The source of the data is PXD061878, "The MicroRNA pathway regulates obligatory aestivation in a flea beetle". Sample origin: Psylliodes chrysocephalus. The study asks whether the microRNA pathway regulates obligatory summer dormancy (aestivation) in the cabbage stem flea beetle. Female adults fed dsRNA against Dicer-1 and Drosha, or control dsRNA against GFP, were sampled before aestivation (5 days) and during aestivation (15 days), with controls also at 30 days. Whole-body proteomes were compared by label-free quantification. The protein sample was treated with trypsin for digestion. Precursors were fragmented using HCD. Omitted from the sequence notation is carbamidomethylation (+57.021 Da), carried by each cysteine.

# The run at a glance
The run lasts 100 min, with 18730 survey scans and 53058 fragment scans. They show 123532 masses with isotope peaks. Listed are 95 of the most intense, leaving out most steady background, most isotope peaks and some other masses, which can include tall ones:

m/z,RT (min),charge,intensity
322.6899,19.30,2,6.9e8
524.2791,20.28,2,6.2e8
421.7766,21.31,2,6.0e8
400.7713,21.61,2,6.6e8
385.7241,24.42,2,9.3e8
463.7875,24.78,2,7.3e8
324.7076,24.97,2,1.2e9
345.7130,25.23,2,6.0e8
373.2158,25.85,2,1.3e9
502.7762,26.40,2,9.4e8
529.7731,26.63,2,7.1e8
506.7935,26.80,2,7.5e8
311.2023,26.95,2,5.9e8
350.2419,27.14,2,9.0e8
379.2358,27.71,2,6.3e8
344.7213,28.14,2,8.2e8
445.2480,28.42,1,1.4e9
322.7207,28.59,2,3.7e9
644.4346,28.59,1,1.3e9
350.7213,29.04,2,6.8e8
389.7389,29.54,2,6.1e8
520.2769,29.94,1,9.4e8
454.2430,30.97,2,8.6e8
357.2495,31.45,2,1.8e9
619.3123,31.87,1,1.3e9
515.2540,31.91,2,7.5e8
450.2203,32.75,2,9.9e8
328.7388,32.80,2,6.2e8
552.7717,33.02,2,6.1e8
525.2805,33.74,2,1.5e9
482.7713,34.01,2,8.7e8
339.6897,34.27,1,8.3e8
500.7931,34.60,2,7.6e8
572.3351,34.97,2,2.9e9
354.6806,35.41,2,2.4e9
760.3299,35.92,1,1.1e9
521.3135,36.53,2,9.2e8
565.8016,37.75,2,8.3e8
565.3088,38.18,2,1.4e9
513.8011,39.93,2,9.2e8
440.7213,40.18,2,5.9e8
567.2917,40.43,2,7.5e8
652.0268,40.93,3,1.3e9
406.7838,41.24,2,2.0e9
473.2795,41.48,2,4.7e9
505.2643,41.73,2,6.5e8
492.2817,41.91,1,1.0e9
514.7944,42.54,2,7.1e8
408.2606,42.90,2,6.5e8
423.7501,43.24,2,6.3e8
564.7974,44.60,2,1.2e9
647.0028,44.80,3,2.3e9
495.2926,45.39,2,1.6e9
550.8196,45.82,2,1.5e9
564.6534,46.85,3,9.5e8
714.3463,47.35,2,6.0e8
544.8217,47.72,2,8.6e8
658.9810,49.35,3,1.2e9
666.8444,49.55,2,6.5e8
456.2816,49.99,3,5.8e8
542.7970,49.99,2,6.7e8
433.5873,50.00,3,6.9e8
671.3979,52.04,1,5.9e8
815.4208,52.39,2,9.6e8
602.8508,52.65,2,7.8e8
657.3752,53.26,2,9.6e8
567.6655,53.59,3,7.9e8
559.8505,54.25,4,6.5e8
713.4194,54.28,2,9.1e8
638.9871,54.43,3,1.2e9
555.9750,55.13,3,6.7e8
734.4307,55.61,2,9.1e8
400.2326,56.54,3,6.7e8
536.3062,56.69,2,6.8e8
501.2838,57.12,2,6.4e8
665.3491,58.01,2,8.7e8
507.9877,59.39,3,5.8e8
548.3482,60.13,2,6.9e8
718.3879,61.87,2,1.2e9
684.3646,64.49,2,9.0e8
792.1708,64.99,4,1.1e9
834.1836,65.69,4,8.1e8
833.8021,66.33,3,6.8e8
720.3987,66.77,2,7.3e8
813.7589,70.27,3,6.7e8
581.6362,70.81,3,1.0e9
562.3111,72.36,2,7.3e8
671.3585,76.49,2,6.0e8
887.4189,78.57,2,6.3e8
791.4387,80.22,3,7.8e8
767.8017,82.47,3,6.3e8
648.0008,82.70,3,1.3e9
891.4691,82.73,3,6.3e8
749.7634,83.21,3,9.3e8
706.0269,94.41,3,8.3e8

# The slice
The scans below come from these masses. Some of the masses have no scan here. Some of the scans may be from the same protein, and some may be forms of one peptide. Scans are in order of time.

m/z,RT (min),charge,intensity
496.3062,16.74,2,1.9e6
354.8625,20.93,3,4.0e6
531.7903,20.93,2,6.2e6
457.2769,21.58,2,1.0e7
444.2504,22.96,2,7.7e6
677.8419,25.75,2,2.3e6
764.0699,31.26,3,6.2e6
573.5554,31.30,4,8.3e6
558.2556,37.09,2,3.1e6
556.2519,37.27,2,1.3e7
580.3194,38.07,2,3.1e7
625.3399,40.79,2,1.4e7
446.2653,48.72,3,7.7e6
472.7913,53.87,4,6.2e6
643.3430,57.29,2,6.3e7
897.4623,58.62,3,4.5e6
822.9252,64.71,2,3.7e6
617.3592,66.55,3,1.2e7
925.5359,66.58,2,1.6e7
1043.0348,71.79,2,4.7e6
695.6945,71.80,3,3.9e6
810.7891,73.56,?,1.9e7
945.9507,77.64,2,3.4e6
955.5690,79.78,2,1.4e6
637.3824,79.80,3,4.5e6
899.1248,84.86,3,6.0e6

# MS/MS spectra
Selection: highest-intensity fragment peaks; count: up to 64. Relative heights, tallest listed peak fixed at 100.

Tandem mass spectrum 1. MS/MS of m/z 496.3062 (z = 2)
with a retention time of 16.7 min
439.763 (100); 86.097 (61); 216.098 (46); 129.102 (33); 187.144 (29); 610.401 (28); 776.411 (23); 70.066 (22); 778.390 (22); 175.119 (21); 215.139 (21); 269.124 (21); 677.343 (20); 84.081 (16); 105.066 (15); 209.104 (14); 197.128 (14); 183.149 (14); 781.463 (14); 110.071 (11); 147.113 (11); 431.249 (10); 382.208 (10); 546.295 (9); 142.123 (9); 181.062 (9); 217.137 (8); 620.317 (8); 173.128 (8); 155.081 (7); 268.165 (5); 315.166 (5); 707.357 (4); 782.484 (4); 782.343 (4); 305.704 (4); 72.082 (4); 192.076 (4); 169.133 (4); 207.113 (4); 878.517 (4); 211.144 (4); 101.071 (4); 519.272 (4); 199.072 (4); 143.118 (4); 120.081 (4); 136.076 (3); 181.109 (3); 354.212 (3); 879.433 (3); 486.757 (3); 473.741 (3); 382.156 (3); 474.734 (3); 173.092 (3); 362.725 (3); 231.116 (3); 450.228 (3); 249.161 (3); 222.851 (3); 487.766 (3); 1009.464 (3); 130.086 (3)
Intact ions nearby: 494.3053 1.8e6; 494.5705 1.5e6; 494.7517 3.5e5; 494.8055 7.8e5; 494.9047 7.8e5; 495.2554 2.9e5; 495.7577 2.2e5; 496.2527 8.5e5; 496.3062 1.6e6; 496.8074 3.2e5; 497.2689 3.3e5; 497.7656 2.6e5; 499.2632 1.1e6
Ranked matches:
1. IPGNPPLKR, probability 60%
2. something unlisted, probability 40%
Protein: Isoleucine--tRNA ligase, cytoplasmic (PSYICH_LOCUS5470, A0A9P0CJN0), if the peptide is right
Labelled peaks: 439.763 y8^2+, 86.097 imm L/I, 610.401 y5, 70.066 imm P, 175.119 y1, 269.124 int PGN, 84.081 imm K-NH3, 183.149 a2, 781.463 y7, 431.249 y8-NH3^2+, 382.208 b4, 155.081 int PG, 268.165 b3, 305.704 y5^2+, 878.517 y8, 211.144 b2, 354.212 y6-NH3^2+, 362.725 y6^2+

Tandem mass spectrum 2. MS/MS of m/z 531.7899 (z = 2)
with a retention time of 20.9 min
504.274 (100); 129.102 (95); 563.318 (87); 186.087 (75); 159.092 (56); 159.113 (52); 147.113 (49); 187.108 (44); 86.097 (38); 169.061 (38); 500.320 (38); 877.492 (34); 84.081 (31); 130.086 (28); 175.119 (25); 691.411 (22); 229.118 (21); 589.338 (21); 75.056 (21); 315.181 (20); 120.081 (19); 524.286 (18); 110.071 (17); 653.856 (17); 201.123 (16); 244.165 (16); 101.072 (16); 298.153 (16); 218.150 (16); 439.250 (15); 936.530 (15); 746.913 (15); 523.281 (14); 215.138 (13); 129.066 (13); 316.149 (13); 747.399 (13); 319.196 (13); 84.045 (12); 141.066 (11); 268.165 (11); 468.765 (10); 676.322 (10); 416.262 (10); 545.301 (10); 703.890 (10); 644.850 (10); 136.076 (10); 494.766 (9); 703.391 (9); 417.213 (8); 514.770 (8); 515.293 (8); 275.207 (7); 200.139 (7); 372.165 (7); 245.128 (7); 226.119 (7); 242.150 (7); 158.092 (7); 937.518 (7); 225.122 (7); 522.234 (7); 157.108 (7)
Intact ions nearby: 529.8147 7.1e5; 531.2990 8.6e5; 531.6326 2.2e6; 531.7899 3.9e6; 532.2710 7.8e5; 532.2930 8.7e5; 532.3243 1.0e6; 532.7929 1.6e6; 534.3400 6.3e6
Ranked matches:
1. GQWKPFTAK, probability 99%
Protein: Dolichyl-diphosphooligosaccharide--protein glycosyltransferase 48 kDa subunit (PSYICH_LOCUS12072, A0A9P0D243)
Labelled peaks: 129.102 y1-H2O, 563.318 y5, 186.087 b2, 159.092 imm W, 147.113 y1, 169.061 b2-NH3, 877.492 y7, 84.081 imm K-NH3, 130.086 y1-NH3, 691.411 y6, 120.081 imm F, 201.123 y2-NH3, 101.072 imm Q, 218.150 y2, 439.250 y7^2+, 523.281 p-NH3^2+, 319.196 y3, 84.045 imm Q-NH3, 494.766 y8-NH3^2+, 417.213 int PFTA, 200.139 y2-H2O, 372.165 b3, 158.092 a2, 225.122 y4-NH3^2+

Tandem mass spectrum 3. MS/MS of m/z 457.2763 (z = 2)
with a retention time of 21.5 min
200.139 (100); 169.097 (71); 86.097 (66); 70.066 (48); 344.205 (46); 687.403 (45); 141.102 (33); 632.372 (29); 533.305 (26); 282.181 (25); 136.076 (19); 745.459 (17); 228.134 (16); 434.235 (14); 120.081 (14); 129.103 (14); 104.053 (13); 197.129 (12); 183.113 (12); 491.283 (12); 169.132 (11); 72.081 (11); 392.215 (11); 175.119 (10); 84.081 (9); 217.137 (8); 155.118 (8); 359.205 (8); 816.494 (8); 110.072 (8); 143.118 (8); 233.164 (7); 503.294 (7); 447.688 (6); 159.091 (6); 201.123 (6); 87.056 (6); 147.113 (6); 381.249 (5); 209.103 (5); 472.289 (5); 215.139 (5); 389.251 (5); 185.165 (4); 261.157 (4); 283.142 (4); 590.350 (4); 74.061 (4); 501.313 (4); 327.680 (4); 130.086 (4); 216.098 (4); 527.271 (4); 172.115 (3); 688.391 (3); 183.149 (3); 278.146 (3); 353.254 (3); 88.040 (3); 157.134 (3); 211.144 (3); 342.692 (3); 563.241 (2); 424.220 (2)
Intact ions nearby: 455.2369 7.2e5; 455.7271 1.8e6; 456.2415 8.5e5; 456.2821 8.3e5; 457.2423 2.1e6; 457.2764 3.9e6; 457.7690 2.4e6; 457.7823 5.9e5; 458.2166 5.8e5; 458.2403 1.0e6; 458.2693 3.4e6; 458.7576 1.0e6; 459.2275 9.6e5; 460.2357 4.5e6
Ranked matches:
1. PAIVVSTAR, probability 99%
Protein: Fatty acyl-CoA reductase (PSYICH_LOCUS15251, A0A9P0DEC9)
Labelled peaks: 169.097 b2, 86.097 imm L/I, 70.066 imm P, 141.102 a2, 632.372 y6, 533.305 y5, 282.181 b3, 745.459 y7, 434.235 y4, 72.081 imm V, 175.119 y1, 816.494 y8, 381.249 b4, 74.061 imm T, 353.254 a4

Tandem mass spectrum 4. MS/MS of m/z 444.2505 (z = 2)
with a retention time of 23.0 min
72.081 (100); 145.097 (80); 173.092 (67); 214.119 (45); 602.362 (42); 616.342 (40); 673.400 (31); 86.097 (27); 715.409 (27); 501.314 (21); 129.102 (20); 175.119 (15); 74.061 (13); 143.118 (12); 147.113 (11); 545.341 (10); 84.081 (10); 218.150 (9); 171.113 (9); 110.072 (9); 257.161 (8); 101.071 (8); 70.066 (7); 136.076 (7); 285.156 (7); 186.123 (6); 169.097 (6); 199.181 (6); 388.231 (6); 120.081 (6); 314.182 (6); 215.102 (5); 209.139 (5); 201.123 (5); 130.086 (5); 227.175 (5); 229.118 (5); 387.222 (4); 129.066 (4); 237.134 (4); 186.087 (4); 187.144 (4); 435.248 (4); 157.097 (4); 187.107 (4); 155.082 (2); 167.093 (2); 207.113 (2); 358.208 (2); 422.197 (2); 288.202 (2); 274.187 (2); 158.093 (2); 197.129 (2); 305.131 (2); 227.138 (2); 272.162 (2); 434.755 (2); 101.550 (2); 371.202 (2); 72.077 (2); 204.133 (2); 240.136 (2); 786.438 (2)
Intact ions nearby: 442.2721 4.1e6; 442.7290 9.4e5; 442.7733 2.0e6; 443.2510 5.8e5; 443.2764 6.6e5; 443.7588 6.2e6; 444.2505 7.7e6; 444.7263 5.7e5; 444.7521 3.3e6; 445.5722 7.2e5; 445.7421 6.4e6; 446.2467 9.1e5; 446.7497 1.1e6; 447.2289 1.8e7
Ranked matches:
1. TAVDINVR, probability 99%
Protein: Fatty acyl-CoA reductase (PSYICH_LOCUS15251, A0A9P0DEC9)
Labelled peaks: 72.081 imm V, 145.097 a2, 173.092 b2, 616.342 y5, 86.097 imm L/I, 715.409 y6, 501.314 y4, 175.119 y1, 74.061 a1, 143.118 int AV-CO, 171.113 int AV, 257.161 y2-NH3, 388.231 y3, 215.102 int VD, 201.123 int DI-CO, 229.118 int DI, 435.248 p-H2O^2+, 187.107 int VD-CO, 155.082 b2-H2O, 358.208 y6^2+, 274.187 y2, 158.093 y1-NH3, 272.162 b3, 371.202 y3-NH3
Probable second peptide in the scan: GGVAGGSILR [z=2] - 214.119 b3, 285.156 b4, 288.202 y2, 545.341 y5, 602.362 y6, 673.400 y7

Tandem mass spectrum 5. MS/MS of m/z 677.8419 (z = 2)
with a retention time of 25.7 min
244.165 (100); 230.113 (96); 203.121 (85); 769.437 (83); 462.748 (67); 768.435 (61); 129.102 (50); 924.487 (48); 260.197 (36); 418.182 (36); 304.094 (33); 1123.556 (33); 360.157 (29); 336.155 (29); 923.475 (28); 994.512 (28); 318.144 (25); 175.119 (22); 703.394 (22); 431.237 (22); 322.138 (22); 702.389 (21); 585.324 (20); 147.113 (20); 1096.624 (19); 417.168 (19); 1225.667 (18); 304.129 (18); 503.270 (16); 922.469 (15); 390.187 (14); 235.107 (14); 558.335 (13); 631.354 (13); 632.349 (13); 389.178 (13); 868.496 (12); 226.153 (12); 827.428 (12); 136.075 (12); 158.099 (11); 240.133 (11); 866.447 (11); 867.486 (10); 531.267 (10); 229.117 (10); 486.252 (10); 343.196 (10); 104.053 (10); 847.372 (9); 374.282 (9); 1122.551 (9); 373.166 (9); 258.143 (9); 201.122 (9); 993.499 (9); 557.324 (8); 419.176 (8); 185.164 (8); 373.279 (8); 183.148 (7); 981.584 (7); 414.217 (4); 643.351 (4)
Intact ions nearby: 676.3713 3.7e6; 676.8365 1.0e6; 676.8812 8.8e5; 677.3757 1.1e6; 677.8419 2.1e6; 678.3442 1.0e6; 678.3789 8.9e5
Ranked matches:
1. MVEAGYATVAGQR picked at isotope +2, probability 85%
2. something unlisted, probability 15%
Protein: Isoleucine--tRNA ligase, cytoplasmic (PSYICH_LOCUS5470, A0A9P0CJN0)
Labelled peaks: 203.121 a2, 1123.556 y11 iso1, 360.157 b3, 923.475 y9 iso1, 175.119 y1, 703.394 y7 iso1, 431.237 y4, 702.389 y7, 922.469 y9, 631.354 y6, 136.075 imm Y, 104.053 imm M, 1122.551 y11, 993.499 y10, 414.217 y4-NH3

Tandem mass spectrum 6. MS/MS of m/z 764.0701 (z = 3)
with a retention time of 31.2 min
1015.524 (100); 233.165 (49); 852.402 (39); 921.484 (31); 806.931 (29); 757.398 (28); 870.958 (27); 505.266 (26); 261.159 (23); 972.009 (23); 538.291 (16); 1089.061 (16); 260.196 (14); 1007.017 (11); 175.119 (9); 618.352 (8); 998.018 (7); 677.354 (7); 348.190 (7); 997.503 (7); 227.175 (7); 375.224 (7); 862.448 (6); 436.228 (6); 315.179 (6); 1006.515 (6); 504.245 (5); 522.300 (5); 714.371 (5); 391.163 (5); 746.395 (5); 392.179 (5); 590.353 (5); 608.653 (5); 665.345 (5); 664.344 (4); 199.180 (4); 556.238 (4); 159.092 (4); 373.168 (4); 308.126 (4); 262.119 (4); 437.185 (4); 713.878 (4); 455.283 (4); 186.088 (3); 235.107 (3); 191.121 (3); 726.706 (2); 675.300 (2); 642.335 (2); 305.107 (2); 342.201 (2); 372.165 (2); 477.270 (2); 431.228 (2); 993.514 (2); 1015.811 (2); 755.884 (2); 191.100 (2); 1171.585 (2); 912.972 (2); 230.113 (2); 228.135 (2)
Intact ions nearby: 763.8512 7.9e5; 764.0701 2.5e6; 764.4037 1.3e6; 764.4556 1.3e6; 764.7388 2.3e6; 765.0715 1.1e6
Ranked matches:
1. LFSTTQVSVRPLQHTQYER, probability 99%
Protein: Dolichyl-diphosphooligosaccharide--protein glycosyltransferase 48 kDa subunit (PSYICH_LOCUS12072, A0A9P0D243)
Labelled peaks: 1015.524 y17^2+, 233.165 a2, 921.484 y15^2+, 806.931 y13^2+, 757.398 y12^2+, 870.958 y14^2+, 261.159 b2, 972.009 y16^2+, 1089.061 y18^2+, 1007.017 y17-NH3^2+, 175.119 y1, 677.354 y17^3+, 348.190 b3, 862.448 y14-NH3^2+, 1006.515 y17-H2O^2+, 664.344 y10^2+, 713.878 y11^2+, 235.107 int FS, 431.228 b4-H2O, 1171.585 y9, 912.972 y15-NH3^2+, 230.113 int TQ, 228.135 int QV

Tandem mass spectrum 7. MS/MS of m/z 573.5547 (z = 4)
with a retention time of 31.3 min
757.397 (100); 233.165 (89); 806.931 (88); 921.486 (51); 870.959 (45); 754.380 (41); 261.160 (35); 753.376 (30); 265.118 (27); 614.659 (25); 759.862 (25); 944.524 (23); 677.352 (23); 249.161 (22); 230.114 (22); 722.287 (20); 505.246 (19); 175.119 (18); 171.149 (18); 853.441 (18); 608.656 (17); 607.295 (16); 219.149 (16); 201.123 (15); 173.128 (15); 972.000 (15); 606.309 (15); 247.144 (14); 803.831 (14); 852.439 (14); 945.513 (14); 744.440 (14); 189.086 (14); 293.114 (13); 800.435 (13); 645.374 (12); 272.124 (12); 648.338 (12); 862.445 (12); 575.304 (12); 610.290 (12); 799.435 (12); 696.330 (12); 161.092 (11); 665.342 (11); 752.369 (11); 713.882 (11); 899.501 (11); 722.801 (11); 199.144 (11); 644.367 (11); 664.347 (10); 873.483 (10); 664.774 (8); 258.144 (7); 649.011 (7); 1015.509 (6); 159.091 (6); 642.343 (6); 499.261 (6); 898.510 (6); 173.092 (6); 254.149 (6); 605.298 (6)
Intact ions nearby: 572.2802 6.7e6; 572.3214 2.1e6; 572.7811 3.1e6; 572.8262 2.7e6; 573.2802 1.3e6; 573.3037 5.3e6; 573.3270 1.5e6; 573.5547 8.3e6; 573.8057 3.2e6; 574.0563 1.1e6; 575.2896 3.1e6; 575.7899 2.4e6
Ranked matches:
1. LFSTTQVSVRPLQHTQYER picked at isotope +1, probability 99%
Protein: Dolichyl-diphosphooligosaccharide--protein glycosyltransferase 48 kDa subunit (PSYICH_LOCUS12072, A0A9P0D243)
Labelled peaks: 757.397 y12^2+, 233.165 a2, 806.931 y13^2+, 921.486 y15^2+, 870.959 y14^2+, 261.160 b2, 265.118 int YE-CO, 614.659 y15^3+, 677.352 y17^3+, 230.114 int TQ, 175.119 y1, 608.656 b16^3+, 972.000 y16^2+, 945.513 b9-H2O, 189.086 int ST, 293.114 int YE, 648.338 y16^3+, 862.445 y14-NH3^2+, 696.330 y5, 161.092 int ST-CO, 713.882 y11^2+, 664.347 y10^2+

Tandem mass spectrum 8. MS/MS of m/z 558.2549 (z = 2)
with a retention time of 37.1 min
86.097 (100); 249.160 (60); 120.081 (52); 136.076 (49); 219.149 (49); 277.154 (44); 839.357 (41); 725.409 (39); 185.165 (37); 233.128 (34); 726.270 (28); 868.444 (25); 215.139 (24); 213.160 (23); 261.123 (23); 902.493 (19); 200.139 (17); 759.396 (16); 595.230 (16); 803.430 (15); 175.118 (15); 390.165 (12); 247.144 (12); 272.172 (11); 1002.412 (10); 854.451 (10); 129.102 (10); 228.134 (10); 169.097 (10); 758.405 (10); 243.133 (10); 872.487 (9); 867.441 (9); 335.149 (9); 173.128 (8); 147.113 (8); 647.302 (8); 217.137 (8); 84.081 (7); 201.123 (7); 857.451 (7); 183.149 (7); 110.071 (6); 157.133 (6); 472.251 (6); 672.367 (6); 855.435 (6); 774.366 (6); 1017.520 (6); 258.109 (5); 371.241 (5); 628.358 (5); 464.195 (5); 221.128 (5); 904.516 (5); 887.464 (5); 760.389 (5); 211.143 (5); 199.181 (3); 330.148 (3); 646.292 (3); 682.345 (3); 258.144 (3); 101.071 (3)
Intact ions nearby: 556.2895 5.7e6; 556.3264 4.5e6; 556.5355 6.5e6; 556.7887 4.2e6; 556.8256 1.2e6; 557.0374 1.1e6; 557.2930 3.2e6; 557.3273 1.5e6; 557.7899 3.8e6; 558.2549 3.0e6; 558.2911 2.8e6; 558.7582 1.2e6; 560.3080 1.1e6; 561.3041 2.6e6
Ranked matches:
1. IYIMMECR, probability 99%
Protein: Isoleucine--tRNA ligase, cytoplasmic (PSYICH_LOCUS5470, A0A9P0CJN0)
Labelled peaks: 86.097 imm L/I, 249.160 a2, 136.076 imm Y, 277.154 b2, 839.357 y6, 726.270 y5, 595.230 y4, 175.118 y1, 1002.412 y7, 335.149 y2, 464.195 y3

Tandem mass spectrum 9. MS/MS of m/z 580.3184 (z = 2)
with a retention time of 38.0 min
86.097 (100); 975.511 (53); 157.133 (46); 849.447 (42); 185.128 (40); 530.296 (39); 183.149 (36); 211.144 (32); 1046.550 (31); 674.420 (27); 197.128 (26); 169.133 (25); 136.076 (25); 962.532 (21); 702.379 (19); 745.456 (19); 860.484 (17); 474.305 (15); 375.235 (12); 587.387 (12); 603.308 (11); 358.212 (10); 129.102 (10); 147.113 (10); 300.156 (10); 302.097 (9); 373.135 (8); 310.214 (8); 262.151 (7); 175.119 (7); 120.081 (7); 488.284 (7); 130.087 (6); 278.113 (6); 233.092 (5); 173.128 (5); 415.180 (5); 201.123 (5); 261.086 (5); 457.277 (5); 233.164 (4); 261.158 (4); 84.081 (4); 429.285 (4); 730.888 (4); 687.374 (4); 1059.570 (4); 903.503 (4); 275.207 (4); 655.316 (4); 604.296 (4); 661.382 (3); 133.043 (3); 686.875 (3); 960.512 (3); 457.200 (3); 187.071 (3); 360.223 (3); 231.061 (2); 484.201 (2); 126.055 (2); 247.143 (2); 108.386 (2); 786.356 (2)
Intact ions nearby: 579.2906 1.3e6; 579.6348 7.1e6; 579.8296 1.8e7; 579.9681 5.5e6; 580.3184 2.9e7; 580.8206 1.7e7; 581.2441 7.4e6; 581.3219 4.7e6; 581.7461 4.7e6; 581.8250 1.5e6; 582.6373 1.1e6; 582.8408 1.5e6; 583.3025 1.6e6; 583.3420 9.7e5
Ranked matches:
1. IADDASLVLSR, probability 99%
Protein: Dolichyl-diphosphooligosaccharide--protein glycosyltransferase 48 kDa subunit (PSYICH_LOCUS12072, A0A9P0D243)
Labelled peaks: 86.097 imm L/I, 975.511 y9, 157.133 a2, 185.128 b2, 1046.550 y10, 674.420 y6, 745.456 y7, 860.484 y8, 474.305 y4, 375.235 y3, 587.387 y5, 358.212 y3-NH3, 300.156 b3, 302.097 int ADD, 373.135 int ADDA, 262.151 y2, 175.119 y1, 173.128 int SL-CO, 415.180 b4, 201.123 int SL, 457.277 y4-NH3, 187.071 int AD, 231.061 int DD
Probable second peptide in the scan: VPLFVDQNVK [z=2] - 147.113 y1, 197.128 b2, 310.214 b3, 360.223 y3, 488.284 y4, 603.308 y5, 702.379 y6, 849.447 y7, 962.532 y8

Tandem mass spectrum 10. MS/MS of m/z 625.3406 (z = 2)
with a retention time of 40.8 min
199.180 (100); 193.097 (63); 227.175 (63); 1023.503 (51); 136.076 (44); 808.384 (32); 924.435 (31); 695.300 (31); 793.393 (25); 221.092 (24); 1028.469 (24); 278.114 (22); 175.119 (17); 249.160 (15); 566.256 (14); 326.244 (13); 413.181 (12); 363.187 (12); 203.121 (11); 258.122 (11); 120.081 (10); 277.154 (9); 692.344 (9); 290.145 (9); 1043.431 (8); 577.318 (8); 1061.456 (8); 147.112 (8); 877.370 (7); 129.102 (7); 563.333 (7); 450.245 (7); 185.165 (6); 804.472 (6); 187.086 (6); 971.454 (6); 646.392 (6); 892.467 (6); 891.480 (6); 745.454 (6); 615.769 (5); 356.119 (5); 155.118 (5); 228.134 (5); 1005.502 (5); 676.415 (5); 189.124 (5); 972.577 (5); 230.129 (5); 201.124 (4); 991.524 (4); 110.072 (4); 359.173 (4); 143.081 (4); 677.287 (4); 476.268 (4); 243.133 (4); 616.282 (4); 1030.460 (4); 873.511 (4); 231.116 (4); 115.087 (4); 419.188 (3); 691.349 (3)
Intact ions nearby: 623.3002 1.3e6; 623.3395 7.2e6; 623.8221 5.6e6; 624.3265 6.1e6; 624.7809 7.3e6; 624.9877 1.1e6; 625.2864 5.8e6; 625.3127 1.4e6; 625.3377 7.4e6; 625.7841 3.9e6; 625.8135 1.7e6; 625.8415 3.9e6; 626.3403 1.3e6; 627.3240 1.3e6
Ranked matches:
1. LIVMTDTLSEK, probability 99%
Protein: Fatty acyl-CoA reductase (PSYICH_LOCUS15251, A0A9P0DEC9)
Labelled peaks: 199.180 a2, 227.175 b2, 1023.503 y9, 924.435 y8, 793.393 y7, 326.244 b3, 363.187 y3, 692.344 y6, 577.318 y5, 147.112 y1, 129.102 y1-H2O, 476.268 y4

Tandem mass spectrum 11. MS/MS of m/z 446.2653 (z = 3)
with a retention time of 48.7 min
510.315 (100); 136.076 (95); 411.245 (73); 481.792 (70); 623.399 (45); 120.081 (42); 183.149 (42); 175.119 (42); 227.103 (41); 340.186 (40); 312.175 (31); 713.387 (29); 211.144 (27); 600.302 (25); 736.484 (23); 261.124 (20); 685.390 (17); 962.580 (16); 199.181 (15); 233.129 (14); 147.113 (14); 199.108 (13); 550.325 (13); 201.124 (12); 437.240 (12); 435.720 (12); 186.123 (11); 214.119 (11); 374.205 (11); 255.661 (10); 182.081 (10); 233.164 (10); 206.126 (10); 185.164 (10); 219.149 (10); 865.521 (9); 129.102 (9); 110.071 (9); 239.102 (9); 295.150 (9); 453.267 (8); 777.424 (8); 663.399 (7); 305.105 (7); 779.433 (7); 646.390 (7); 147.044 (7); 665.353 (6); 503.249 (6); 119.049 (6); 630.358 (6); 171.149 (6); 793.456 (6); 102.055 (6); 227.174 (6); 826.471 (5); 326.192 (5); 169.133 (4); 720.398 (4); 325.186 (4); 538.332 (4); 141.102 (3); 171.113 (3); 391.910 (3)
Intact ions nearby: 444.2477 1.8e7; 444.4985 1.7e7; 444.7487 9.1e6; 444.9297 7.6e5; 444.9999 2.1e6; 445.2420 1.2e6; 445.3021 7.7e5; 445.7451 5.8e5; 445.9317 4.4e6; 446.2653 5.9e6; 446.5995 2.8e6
Ranked matches:
1. YPLPEIIVVHR picked at isotope +1, probability 99%
Protein: Isoleucine--tRNA ligase, cytoplasmic (PSYICH_LOCUS5470, A0A9P0CJN0)
Labelled peaks: 510.315 y4, 136.076 imm Y, 411.245 y3, 481.792 y8^2+, 623.399 y5, 183.149 int PL-CO, 175.119 y1, 227.103 int PE, 340.186 int LPE, 312.175 y2, 713.387 b6, 211.144 int PL, 600.302 b5, 736.484 y6, 261.124 b2, 685.390 a6, 962.580 y8, 199.181 int II-CO, 233.129 a2, 199.108 int PE-CO, 550.325 int PLPEI, 437.240 int PLPE, 374.205 b3, 255.661 y4^2+, 206.126 y3^2+, 865.521 y7, 110.071 imm H, 295.150 y2-NH3, 453.267 int LPEI, 102.055 imm E, 227.174 int II, 826.471 b7, 538.332 y9^2+

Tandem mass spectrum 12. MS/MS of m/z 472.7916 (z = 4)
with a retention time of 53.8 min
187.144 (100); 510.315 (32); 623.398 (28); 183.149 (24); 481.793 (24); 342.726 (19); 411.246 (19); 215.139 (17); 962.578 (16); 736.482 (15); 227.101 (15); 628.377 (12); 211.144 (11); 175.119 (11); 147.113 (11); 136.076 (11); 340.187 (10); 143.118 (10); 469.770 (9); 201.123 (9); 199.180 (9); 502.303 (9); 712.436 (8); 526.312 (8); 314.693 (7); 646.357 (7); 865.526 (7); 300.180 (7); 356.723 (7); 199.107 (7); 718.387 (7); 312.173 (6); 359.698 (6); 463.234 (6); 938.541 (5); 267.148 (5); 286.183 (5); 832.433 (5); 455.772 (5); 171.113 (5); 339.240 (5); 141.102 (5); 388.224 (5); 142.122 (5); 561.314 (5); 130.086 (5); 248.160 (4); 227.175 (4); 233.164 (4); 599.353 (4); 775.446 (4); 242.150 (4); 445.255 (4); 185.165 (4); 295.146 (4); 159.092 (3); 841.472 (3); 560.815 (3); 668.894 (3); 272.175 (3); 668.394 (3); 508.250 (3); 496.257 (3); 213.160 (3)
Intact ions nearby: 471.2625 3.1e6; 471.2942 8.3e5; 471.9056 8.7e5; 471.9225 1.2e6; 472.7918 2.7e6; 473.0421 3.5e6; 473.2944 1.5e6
Ranked matches:
1. TIPIKYPLPEIIVVHR, probability 99%
Protein: Isoleucine--tRNA ligase, cytoplasmic (PSYICH_LOCUS5470, A0A9P0CJN0)
Labelled peaks: 187.144 a2, 510.315 y4, 623.398 y5, 183.149 int IP-CO, 481.793 y8^2+, 411.246 y3, 215.139 b2, 962.578 y8, 736.482 y6, 227.101 int PE, 211.144 int IP, 175.119 y1, 136.076 imm Y, 340.187 int LPE, 199.180 int II-CO, 502.303 int PIKY, 712.436 int PIKYPL, 865.526 y7, 199.107 int PE-CO, 339.240 int PIK, 227.175 int II, 599.353 int PIKYP, 185.165 int IV-CO, 668.894 y11^2+ iso1, 668.394 y11^2+, 213.160 int IV

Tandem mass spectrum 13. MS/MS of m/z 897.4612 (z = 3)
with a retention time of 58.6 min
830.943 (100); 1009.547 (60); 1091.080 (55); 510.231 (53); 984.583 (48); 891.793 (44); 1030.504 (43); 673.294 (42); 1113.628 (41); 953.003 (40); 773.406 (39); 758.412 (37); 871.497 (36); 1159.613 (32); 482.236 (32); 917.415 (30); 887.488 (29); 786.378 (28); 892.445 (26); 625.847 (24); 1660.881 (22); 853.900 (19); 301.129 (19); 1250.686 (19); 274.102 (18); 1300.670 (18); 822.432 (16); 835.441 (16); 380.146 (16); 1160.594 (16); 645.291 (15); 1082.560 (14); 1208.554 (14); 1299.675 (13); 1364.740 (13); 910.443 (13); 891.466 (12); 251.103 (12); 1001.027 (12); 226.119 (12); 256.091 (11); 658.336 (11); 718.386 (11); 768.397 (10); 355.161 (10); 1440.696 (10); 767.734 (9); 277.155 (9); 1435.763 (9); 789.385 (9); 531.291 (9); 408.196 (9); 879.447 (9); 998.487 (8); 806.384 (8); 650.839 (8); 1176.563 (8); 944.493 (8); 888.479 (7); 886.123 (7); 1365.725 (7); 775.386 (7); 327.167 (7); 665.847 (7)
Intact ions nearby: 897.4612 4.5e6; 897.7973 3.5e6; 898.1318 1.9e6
Ranked matches:
1. ADSVHYLMLPQANHELINLNIER, probability 99%
Protein: Isoleucine--tRNA ligase, cytoplasmic (PSYICH_LOCUS5470, A0A9P0CJN0)
Labelled peaks: 830.943 y14^2+, 1009.547 y17^2+, 1091.080 y18^2+, 510.231 b5, 984.583 y8, 891.793 p-NH3^3+, 1030.504 b9, 673.294 b6, 1113.628 y9, 953.003 y16^2+, 773.406 y13-H2O^2+, 758.412 y6, 871.497 y7, 1159.613 y19^2+, 482.236 a5, 917.415 b8, 887.488 y15^2+, 786.378 b7, 625.847 y10^2+, 1660.881 y14, 853.900 b15^2+, 301.129 int HY, 1250.686 y10, 274.102 b3, 822.432 y14-NH3^2+, 835.441 y21^3+, 1082.560 y18-NH3^2+, 1364.740 y11, 910.443 b16^2+, 891.466 p-H2O^3+, 1001.027 y17-NH3^2+, 226.119 int PQ, 256.091 b3-H2O, 718.386 y12^2+, 355.161 b4-H2O, 1440.696 b13, 277.155 int YL, 1435.763 y12, 789.385 b14^2+, 531.291 y4, 408.196 int YLM, 944.493 y16-NH3^2+

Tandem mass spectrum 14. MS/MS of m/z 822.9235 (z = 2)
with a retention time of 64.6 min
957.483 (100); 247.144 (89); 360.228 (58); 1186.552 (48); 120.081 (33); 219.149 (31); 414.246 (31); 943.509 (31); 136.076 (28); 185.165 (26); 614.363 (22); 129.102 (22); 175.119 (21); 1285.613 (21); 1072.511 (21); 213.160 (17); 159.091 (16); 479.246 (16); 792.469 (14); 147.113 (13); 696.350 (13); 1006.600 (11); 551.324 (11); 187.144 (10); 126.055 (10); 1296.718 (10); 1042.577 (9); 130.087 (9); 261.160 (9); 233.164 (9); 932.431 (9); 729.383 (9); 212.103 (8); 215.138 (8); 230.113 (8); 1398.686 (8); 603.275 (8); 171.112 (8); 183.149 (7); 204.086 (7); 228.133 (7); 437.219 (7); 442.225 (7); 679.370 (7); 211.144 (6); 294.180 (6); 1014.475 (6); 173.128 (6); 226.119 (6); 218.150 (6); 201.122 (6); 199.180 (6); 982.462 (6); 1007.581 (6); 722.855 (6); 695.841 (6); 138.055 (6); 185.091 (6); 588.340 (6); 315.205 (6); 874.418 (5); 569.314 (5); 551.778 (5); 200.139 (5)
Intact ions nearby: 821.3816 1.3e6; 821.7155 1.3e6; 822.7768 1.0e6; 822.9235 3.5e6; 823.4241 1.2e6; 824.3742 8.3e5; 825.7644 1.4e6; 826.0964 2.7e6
Ranked matches:
1. VFLVNDPMDSLPAAR, probability 99%
Protein: Fatty acyl-CoA reductase (PSYICH_LOCUS15251, A0A9P0DEC9)
Labelled peaks: 957.483 y9, 247.144 b2, 360.228 b3, 1186.552 y11, 120.081 imm F, 219.149 a2, 414.246 y4, 185.165 int LV-CO, 614.363 y6, 175.119 y1, 1285.613 y12, 1072.511 y10, 213.160 int LV, 479.246 y9^2+, 261.160 int FL, 233.164 int FL-CO, 729.383 y7, 183.149 int LP-CO, 211.144 int LP, 173.128 int SL-CO, 201.122 int SL

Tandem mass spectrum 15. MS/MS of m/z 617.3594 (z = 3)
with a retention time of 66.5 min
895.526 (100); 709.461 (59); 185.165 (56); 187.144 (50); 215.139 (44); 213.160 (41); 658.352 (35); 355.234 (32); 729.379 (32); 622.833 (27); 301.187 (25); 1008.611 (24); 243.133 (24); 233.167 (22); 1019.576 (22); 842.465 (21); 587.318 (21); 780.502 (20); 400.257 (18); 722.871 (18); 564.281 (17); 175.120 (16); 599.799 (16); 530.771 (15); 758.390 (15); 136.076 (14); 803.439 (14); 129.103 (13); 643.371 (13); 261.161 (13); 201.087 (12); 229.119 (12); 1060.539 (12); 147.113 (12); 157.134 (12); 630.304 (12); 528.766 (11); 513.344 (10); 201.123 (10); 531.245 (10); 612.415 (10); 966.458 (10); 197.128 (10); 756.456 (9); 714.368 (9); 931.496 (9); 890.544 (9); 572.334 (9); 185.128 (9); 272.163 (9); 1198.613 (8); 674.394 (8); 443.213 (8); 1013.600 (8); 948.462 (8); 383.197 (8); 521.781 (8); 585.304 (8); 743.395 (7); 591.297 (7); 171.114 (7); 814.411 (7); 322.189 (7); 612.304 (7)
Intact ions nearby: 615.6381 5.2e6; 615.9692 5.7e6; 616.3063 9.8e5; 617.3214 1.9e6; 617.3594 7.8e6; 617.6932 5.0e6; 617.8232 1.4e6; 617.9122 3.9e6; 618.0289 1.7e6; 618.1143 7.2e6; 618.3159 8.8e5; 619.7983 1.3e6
Ranked matches:
1. LVVSSENLIDAPVIVGPK, probability 99%
Protein: Dolichyl-diphosphooligosaccharide--protein glycosyltransferase 48 kDa subunit (PSYICH_LOCUS12072, A0A9P0D243)
Labelled peaks: 895.526 y9, 709.461 y7, 185.165 a2, 213.160 b2, 355.234 y7^2+, 729.379 b7, 301.187 y3, 1008.611 y10, 842.465 b8, 780.502 y8, 400.257 y4, 129.103 y1-H2O, 229.119 int ID, 147.113 y1, 513.344 y5, 201.123 int ID-CO, 612.415 y6, 197.128 int PV

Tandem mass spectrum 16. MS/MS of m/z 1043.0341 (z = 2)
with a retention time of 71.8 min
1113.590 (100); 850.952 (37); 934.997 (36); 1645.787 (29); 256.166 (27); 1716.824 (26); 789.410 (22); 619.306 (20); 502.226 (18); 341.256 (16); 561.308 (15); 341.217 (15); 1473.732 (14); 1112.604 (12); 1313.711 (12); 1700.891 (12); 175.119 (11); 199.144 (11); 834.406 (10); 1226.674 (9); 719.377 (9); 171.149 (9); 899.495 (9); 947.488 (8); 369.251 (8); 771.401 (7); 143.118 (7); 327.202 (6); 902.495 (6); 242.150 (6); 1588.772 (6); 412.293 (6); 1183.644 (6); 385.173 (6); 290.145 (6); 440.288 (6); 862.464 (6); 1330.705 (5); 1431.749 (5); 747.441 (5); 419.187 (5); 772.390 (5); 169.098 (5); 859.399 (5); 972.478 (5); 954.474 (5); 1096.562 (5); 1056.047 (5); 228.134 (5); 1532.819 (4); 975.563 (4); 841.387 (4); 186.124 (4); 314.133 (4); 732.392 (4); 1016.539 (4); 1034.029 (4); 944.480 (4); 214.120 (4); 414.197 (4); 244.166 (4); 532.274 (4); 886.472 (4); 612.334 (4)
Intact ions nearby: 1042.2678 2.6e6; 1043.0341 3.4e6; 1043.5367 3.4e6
Ranked matches:
1. VVGIAGDCSLPNLGISLEDR, probability 99%
Protein: Fatty acyl-CoA reductase (PSYICH_LOCUS15251, A0A9P0DEC9)
Labelled peaks: 1113.590 y10, 1645.787 y15, 256.166 b3, 1716.824 y16, 789.410 y7, 619.306 y5, 341.256 a4, 341.217 int VGIA, 1473.732 y13, 1313.711 y12, 175.119 y1, 199.144 b2, 1226.674 y11, 171.149 a2, 369.251 b4, 771.401 y7-H2O, 902.495 y8, 242.150 int GIA, 1588.772 y14, 412.293 a5, 290.145 y2, 440.288 b5, 419.187 y3, 772.390 y7-NH3, 859.399 b9, 972.478 b10, 954.474 b10-H2O, 1096.562 y10-NH3, 228.134 int NL, 841.387 b9-H2O, 732.392 y6, 1016.539 y9, 1034.029 p-H2O^2+, 532.274 y4, 612.334 b7

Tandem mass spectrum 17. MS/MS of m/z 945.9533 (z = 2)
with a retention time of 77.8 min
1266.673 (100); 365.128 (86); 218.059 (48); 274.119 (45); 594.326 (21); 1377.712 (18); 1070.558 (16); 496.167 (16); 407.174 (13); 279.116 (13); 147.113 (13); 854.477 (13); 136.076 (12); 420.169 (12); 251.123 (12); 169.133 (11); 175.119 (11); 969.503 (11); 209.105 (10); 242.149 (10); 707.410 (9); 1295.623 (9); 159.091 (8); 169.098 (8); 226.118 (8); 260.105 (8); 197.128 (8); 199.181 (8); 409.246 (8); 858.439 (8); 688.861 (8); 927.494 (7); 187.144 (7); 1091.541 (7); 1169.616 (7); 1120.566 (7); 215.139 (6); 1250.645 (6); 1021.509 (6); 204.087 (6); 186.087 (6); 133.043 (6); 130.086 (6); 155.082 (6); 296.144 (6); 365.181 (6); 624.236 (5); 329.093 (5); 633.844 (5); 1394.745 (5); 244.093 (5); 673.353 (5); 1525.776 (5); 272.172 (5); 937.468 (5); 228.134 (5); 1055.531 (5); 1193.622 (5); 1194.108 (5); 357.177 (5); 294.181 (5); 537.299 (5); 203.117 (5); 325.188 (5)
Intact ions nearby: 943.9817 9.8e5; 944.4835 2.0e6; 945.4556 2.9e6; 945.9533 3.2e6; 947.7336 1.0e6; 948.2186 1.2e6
Ranked matches:
1. GCFMQPVTDFLGQYVK picked at isotope +1, probability 99%
Protein: Isoleucine--tRNA ligase, cytoplasmic (PSYICH_LOCUS5470, A0A9P0CJN0)
Labelled peaks: 1266.673 y11, 365.128 b3, 218.059 b2, 594.326 y5, 1377.712 y12-NH3, 1070.558 y9, 496.167 b4, 407.174 int FMQ, 279.116 int FM, 147.113 y1, 854.477 y7, 136.076 imm Y, 251.123 int FM-CO, 169.133 int PV-CO, 969.503 y8, 707.410 y6, 226.118 int QP, 260.105 int MQ, 197.128 int PV, 409.246 y3, 688.861 y12-H2O^2+, 1169.616 y10, 186.087 int GQ, 133.043 imm C(cam), 130.086 y1-NH3, 624.236 b5, 633.844 y11^2+, 1394.745 y12, 673.353 int PVTDFL, 1525.776 y13, 537.299 y4, 325.188 int QPV

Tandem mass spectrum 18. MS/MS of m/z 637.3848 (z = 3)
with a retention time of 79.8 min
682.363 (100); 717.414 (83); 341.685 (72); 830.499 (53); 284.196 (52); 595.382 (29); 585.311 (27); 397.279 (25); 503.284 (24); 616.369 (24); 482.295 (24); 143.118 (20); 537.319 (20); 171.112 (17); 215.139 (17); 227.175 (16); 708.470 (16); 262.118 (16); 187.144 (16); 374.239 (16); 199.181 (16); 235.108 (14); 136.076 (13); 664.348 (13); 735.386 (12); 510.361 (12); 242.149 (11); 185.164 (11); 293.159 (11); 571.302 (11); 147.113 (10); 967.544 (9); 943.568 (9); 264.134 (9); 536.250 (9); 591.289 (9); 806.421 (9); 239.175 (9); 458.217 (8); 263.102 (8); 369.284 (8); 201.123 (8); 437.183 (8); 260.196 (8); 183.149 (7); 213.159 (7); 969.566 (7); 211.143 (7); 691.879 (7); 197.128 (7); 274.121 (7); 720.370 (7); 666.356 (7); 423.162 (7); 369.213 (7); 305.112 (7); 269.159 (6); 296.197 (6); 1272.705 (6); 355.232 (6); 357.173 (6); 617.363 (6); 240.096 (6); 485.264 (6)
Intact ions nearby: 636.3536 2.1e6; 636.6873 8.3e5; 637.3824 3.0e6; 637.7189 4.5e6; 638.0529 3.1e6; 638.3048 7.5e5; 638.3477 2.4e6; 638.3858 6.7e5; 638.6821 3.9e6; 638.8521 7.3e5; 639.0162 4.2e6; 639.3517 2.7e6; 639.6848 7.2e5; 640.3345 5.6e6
Ranked matches:
1. GLILLQAGNSLITLENLK, probability 99%
Protein: Isoleucine--tRNA ligase, cytoplasmic (PSYICH_LOCUS5470, A0A9P0CJN0)
Labelled peaks: 717.414 y6, 830.499 y7, 284.196 b3, 397.279 b4, 503.284 y4, 616.369 y5, 143.118 a2, 171.112 b2, 374.239 y3, 510.361 b5, 147.113 y1, 967.544 b10, 943.568 y8, 369.284 a4, 260.196 y2, 691.879 y13-H2O^2+, 1272.705 y12, 355.232 int LLQ, 357.173 int LEN, 485.264 y4-H2O

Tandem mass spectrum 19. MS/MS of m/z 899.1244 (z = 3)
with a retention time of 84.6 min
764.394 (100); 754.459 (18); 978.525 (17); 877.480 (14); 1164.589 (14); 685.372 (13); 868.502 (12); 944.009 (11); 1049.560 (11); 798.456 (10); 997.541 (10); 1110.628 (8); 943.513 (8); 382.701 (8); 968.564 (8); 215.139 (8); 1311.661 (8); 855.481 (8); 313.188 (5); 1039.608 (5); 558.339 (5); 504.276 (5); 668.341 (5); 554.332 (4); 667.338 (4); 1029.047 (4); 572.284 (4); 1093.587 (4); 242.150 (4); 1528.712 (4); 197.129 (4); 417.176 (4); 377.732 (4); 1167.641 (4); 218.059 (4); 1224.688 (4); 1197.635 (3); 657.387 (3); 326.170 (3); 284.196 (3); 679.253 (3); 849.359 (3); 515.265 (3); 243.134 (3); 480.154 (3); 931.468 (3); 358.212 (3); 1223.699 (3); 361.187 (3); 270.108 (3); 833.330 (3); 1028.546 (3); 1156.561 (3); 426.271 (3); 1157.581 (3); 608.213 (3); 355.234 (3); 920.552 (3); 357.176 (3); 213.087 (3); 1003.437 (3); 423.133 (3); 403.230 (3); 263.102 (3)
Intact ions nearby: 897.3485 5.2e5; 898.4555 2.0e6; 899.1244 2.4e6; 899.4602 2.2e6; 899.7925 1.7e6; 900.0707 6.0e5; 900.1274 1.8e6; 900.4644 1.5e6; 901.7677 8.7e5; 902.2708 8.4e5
Ranked matches:
1. FVNFEEN(deam)GFNGTIILENPVGNLVR picked at isotope +2, probability 45%
2. FVNFEENGFN(deam)GTIILENPVGNLVR picked at isotope +2, probability 40%
Protein: Isoleucine--tRNA ligase, cytoplasmic (PSYICH_LOCUS5470, A0A9P0CJN0)
Labelled peaks under the best match: 754.459 y7, 868.502 y8, 997.541 y9, 1110.628 y10, 558.339 y5, 1029.047 y19^2+, 1093.587 y10-NH3, 377.732 y7^2+, 1223.699 y11, 361.187 b3

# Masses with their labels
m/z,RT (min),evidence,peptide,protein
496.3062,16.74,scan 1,IPGNPPLKR (uncertain),"Isoleucine--tRNA ligase, cytoplasmic (A0A9P0CJN0), if the peptide is right"
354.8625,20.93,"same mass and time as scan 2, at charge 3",GQWKPFTAK,Dolichyl-diphosphooligosaccharide--protein glycosyltransferase 48 kDa subunit (A0A9P0D243)
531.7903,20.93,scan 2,GQWKPFTAK,Dolichyl-diphosphooligosaccharide--protein glycosyltransferase 48 kDa subunit (A0A9P0D243)
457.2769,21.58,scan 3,PAIVVSTAR,Fatty acyl-CoA reductase (A0A9P0DEC9)
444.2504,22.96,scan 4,TAVDINVR,Fatty acyl-CoA reductase (A0A9P0DEC9)
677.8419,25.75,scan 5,MVEAGYATVAGQR picked at isotope +2,"Isoleucine--tRNA ligase, cytoplasmic (A0A9P0CJN0)"
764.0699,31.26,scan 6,LFSTTQVSVRPLQHTQYER,Dolichyl-diphosphooligosaccharide--protein glycosyltransferase 48 kDa subunit (A0A9P0D243)
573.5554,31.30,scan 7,LFSTTQVSVRPLQHTQYER picked at isotope +1,Dolichyl-diphosphooligosaccharide--protein glycosyltransferase 48 kDa subunit (A0A9P0D243)
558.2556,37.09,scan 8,IYIMMECR,"Isoleucine--tRNA ligase, cytoplasmic (A0A9P0CJN0)"
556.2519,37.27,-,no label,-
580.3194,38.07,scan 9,IADDASLVLSR,Dolichyl-diphosphooligosaccharide--protein glycosyltransferase 48 kDa subunit (A0A9P0D243)
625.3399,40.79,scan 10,LIVMTDTLSEK,Fatty acyl-CoA reductase (A0A9P0DEC9)
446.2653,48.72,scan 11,YPLPEIIVVHR picked at isotope +1,"Isoleucine--tRNA ligase, cytoplasmic (A0A9P0CJN0)"
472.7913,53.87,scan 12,TIPIKYPLPEIIVVHR,"Isoleucine--tRNA ligase, cytoplasmic (A0A9P0CJN0)"
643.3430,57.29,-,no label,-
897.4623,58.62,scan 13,ADSVHYLMLPQANHELINLNIER,"Isoleucine--tRNA ligase, cytoplasmic (A0A9P0CJN0)"
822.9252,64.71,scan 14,VFLVNDPMDSLPAAR,Fatty acyl-CoA reductase (A0A9P0DEC9)
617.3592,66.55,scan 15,LVVSSENLIDAPVIVGPK,Dolichyl-diphosphooligosaccharide--protein glycosyltransferase 48 kDa subunit (A0A9P0D243)
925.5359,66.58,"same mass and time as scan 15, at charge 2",LVVSSENLIDAPVIVGPK,Dolichyl-diphosphooligosaccharide--protein glycosyltransferase 48 kDa subunit (A0A9P0D243)
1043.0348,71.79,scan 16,VVGIAGDCSLPNLGISLEDR,Fatty acyl-CoA reductase (A0A9P0DEC9)
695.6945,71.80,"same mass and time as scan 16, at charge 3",VVGIAGDCSLPNLGISLEDR,Fatty acyl-CoA reductase (A0A9P0DEC9)
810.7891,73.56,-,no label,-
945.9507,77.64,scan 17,GCFMQPVTDFLGQYVK picked at isotope +1,"Isoleucine--tRNA ligase, cytoplasmic (A0A9P0CJN0)"
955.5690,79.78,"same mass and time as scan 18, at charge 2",GLILLQAGNSLITLENLK,"Isoleucine--tRNA ligase, cytoplasmic (A0A9P0CJN0)"
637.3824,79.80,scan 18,GLILLQAGNSLITLENLK,"Isoleucine--tRNA ligase, cytoplasmic (A0A9P0CJN0)"
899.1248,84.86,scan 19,FVNFEEN(deam)GFNGTIILENPVGNLVR picked at isotope +2 (uncertain),"Isoleucine--tRNA ligase, cytoplasmic (A0A9P0CJN0)"

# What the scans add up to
- Scans 2, 6, 7, 9 and 15: 4 peptides of Dolichyl-diphosphooligosaccharide--protein glycosyltransferase 48 kDa subunit (PSYICH_LOCUS12072, A0A9P0D243). These scans cover residues 52-62, 147-164, 317-325 and 377-395 of its 434 residues.
- Scans 3, 4, 10, 14 and 16: 5 peptides of Fatty acyl-CoA reductase (PSYICH_LOCUS15251, A0A9P0DEC9). These scans cover residues 106-125, 150-157, 204-214, 256-264 and 478-492 of its 529 residues.
- Scans 5, 8, 11, 12, 13, 17, 18 and 19: 8 peptides of Isoleucine--tRNA ligase, cytoplasmic (PSYICH_LOCUS5470, A0A9P0CJN0). These scans cover residues 263-270, 362-377, 798-820, 840-855, 927-939, 1097-1114 and 1171-1194 of its 1206 residues. Scan 1 may belong here too.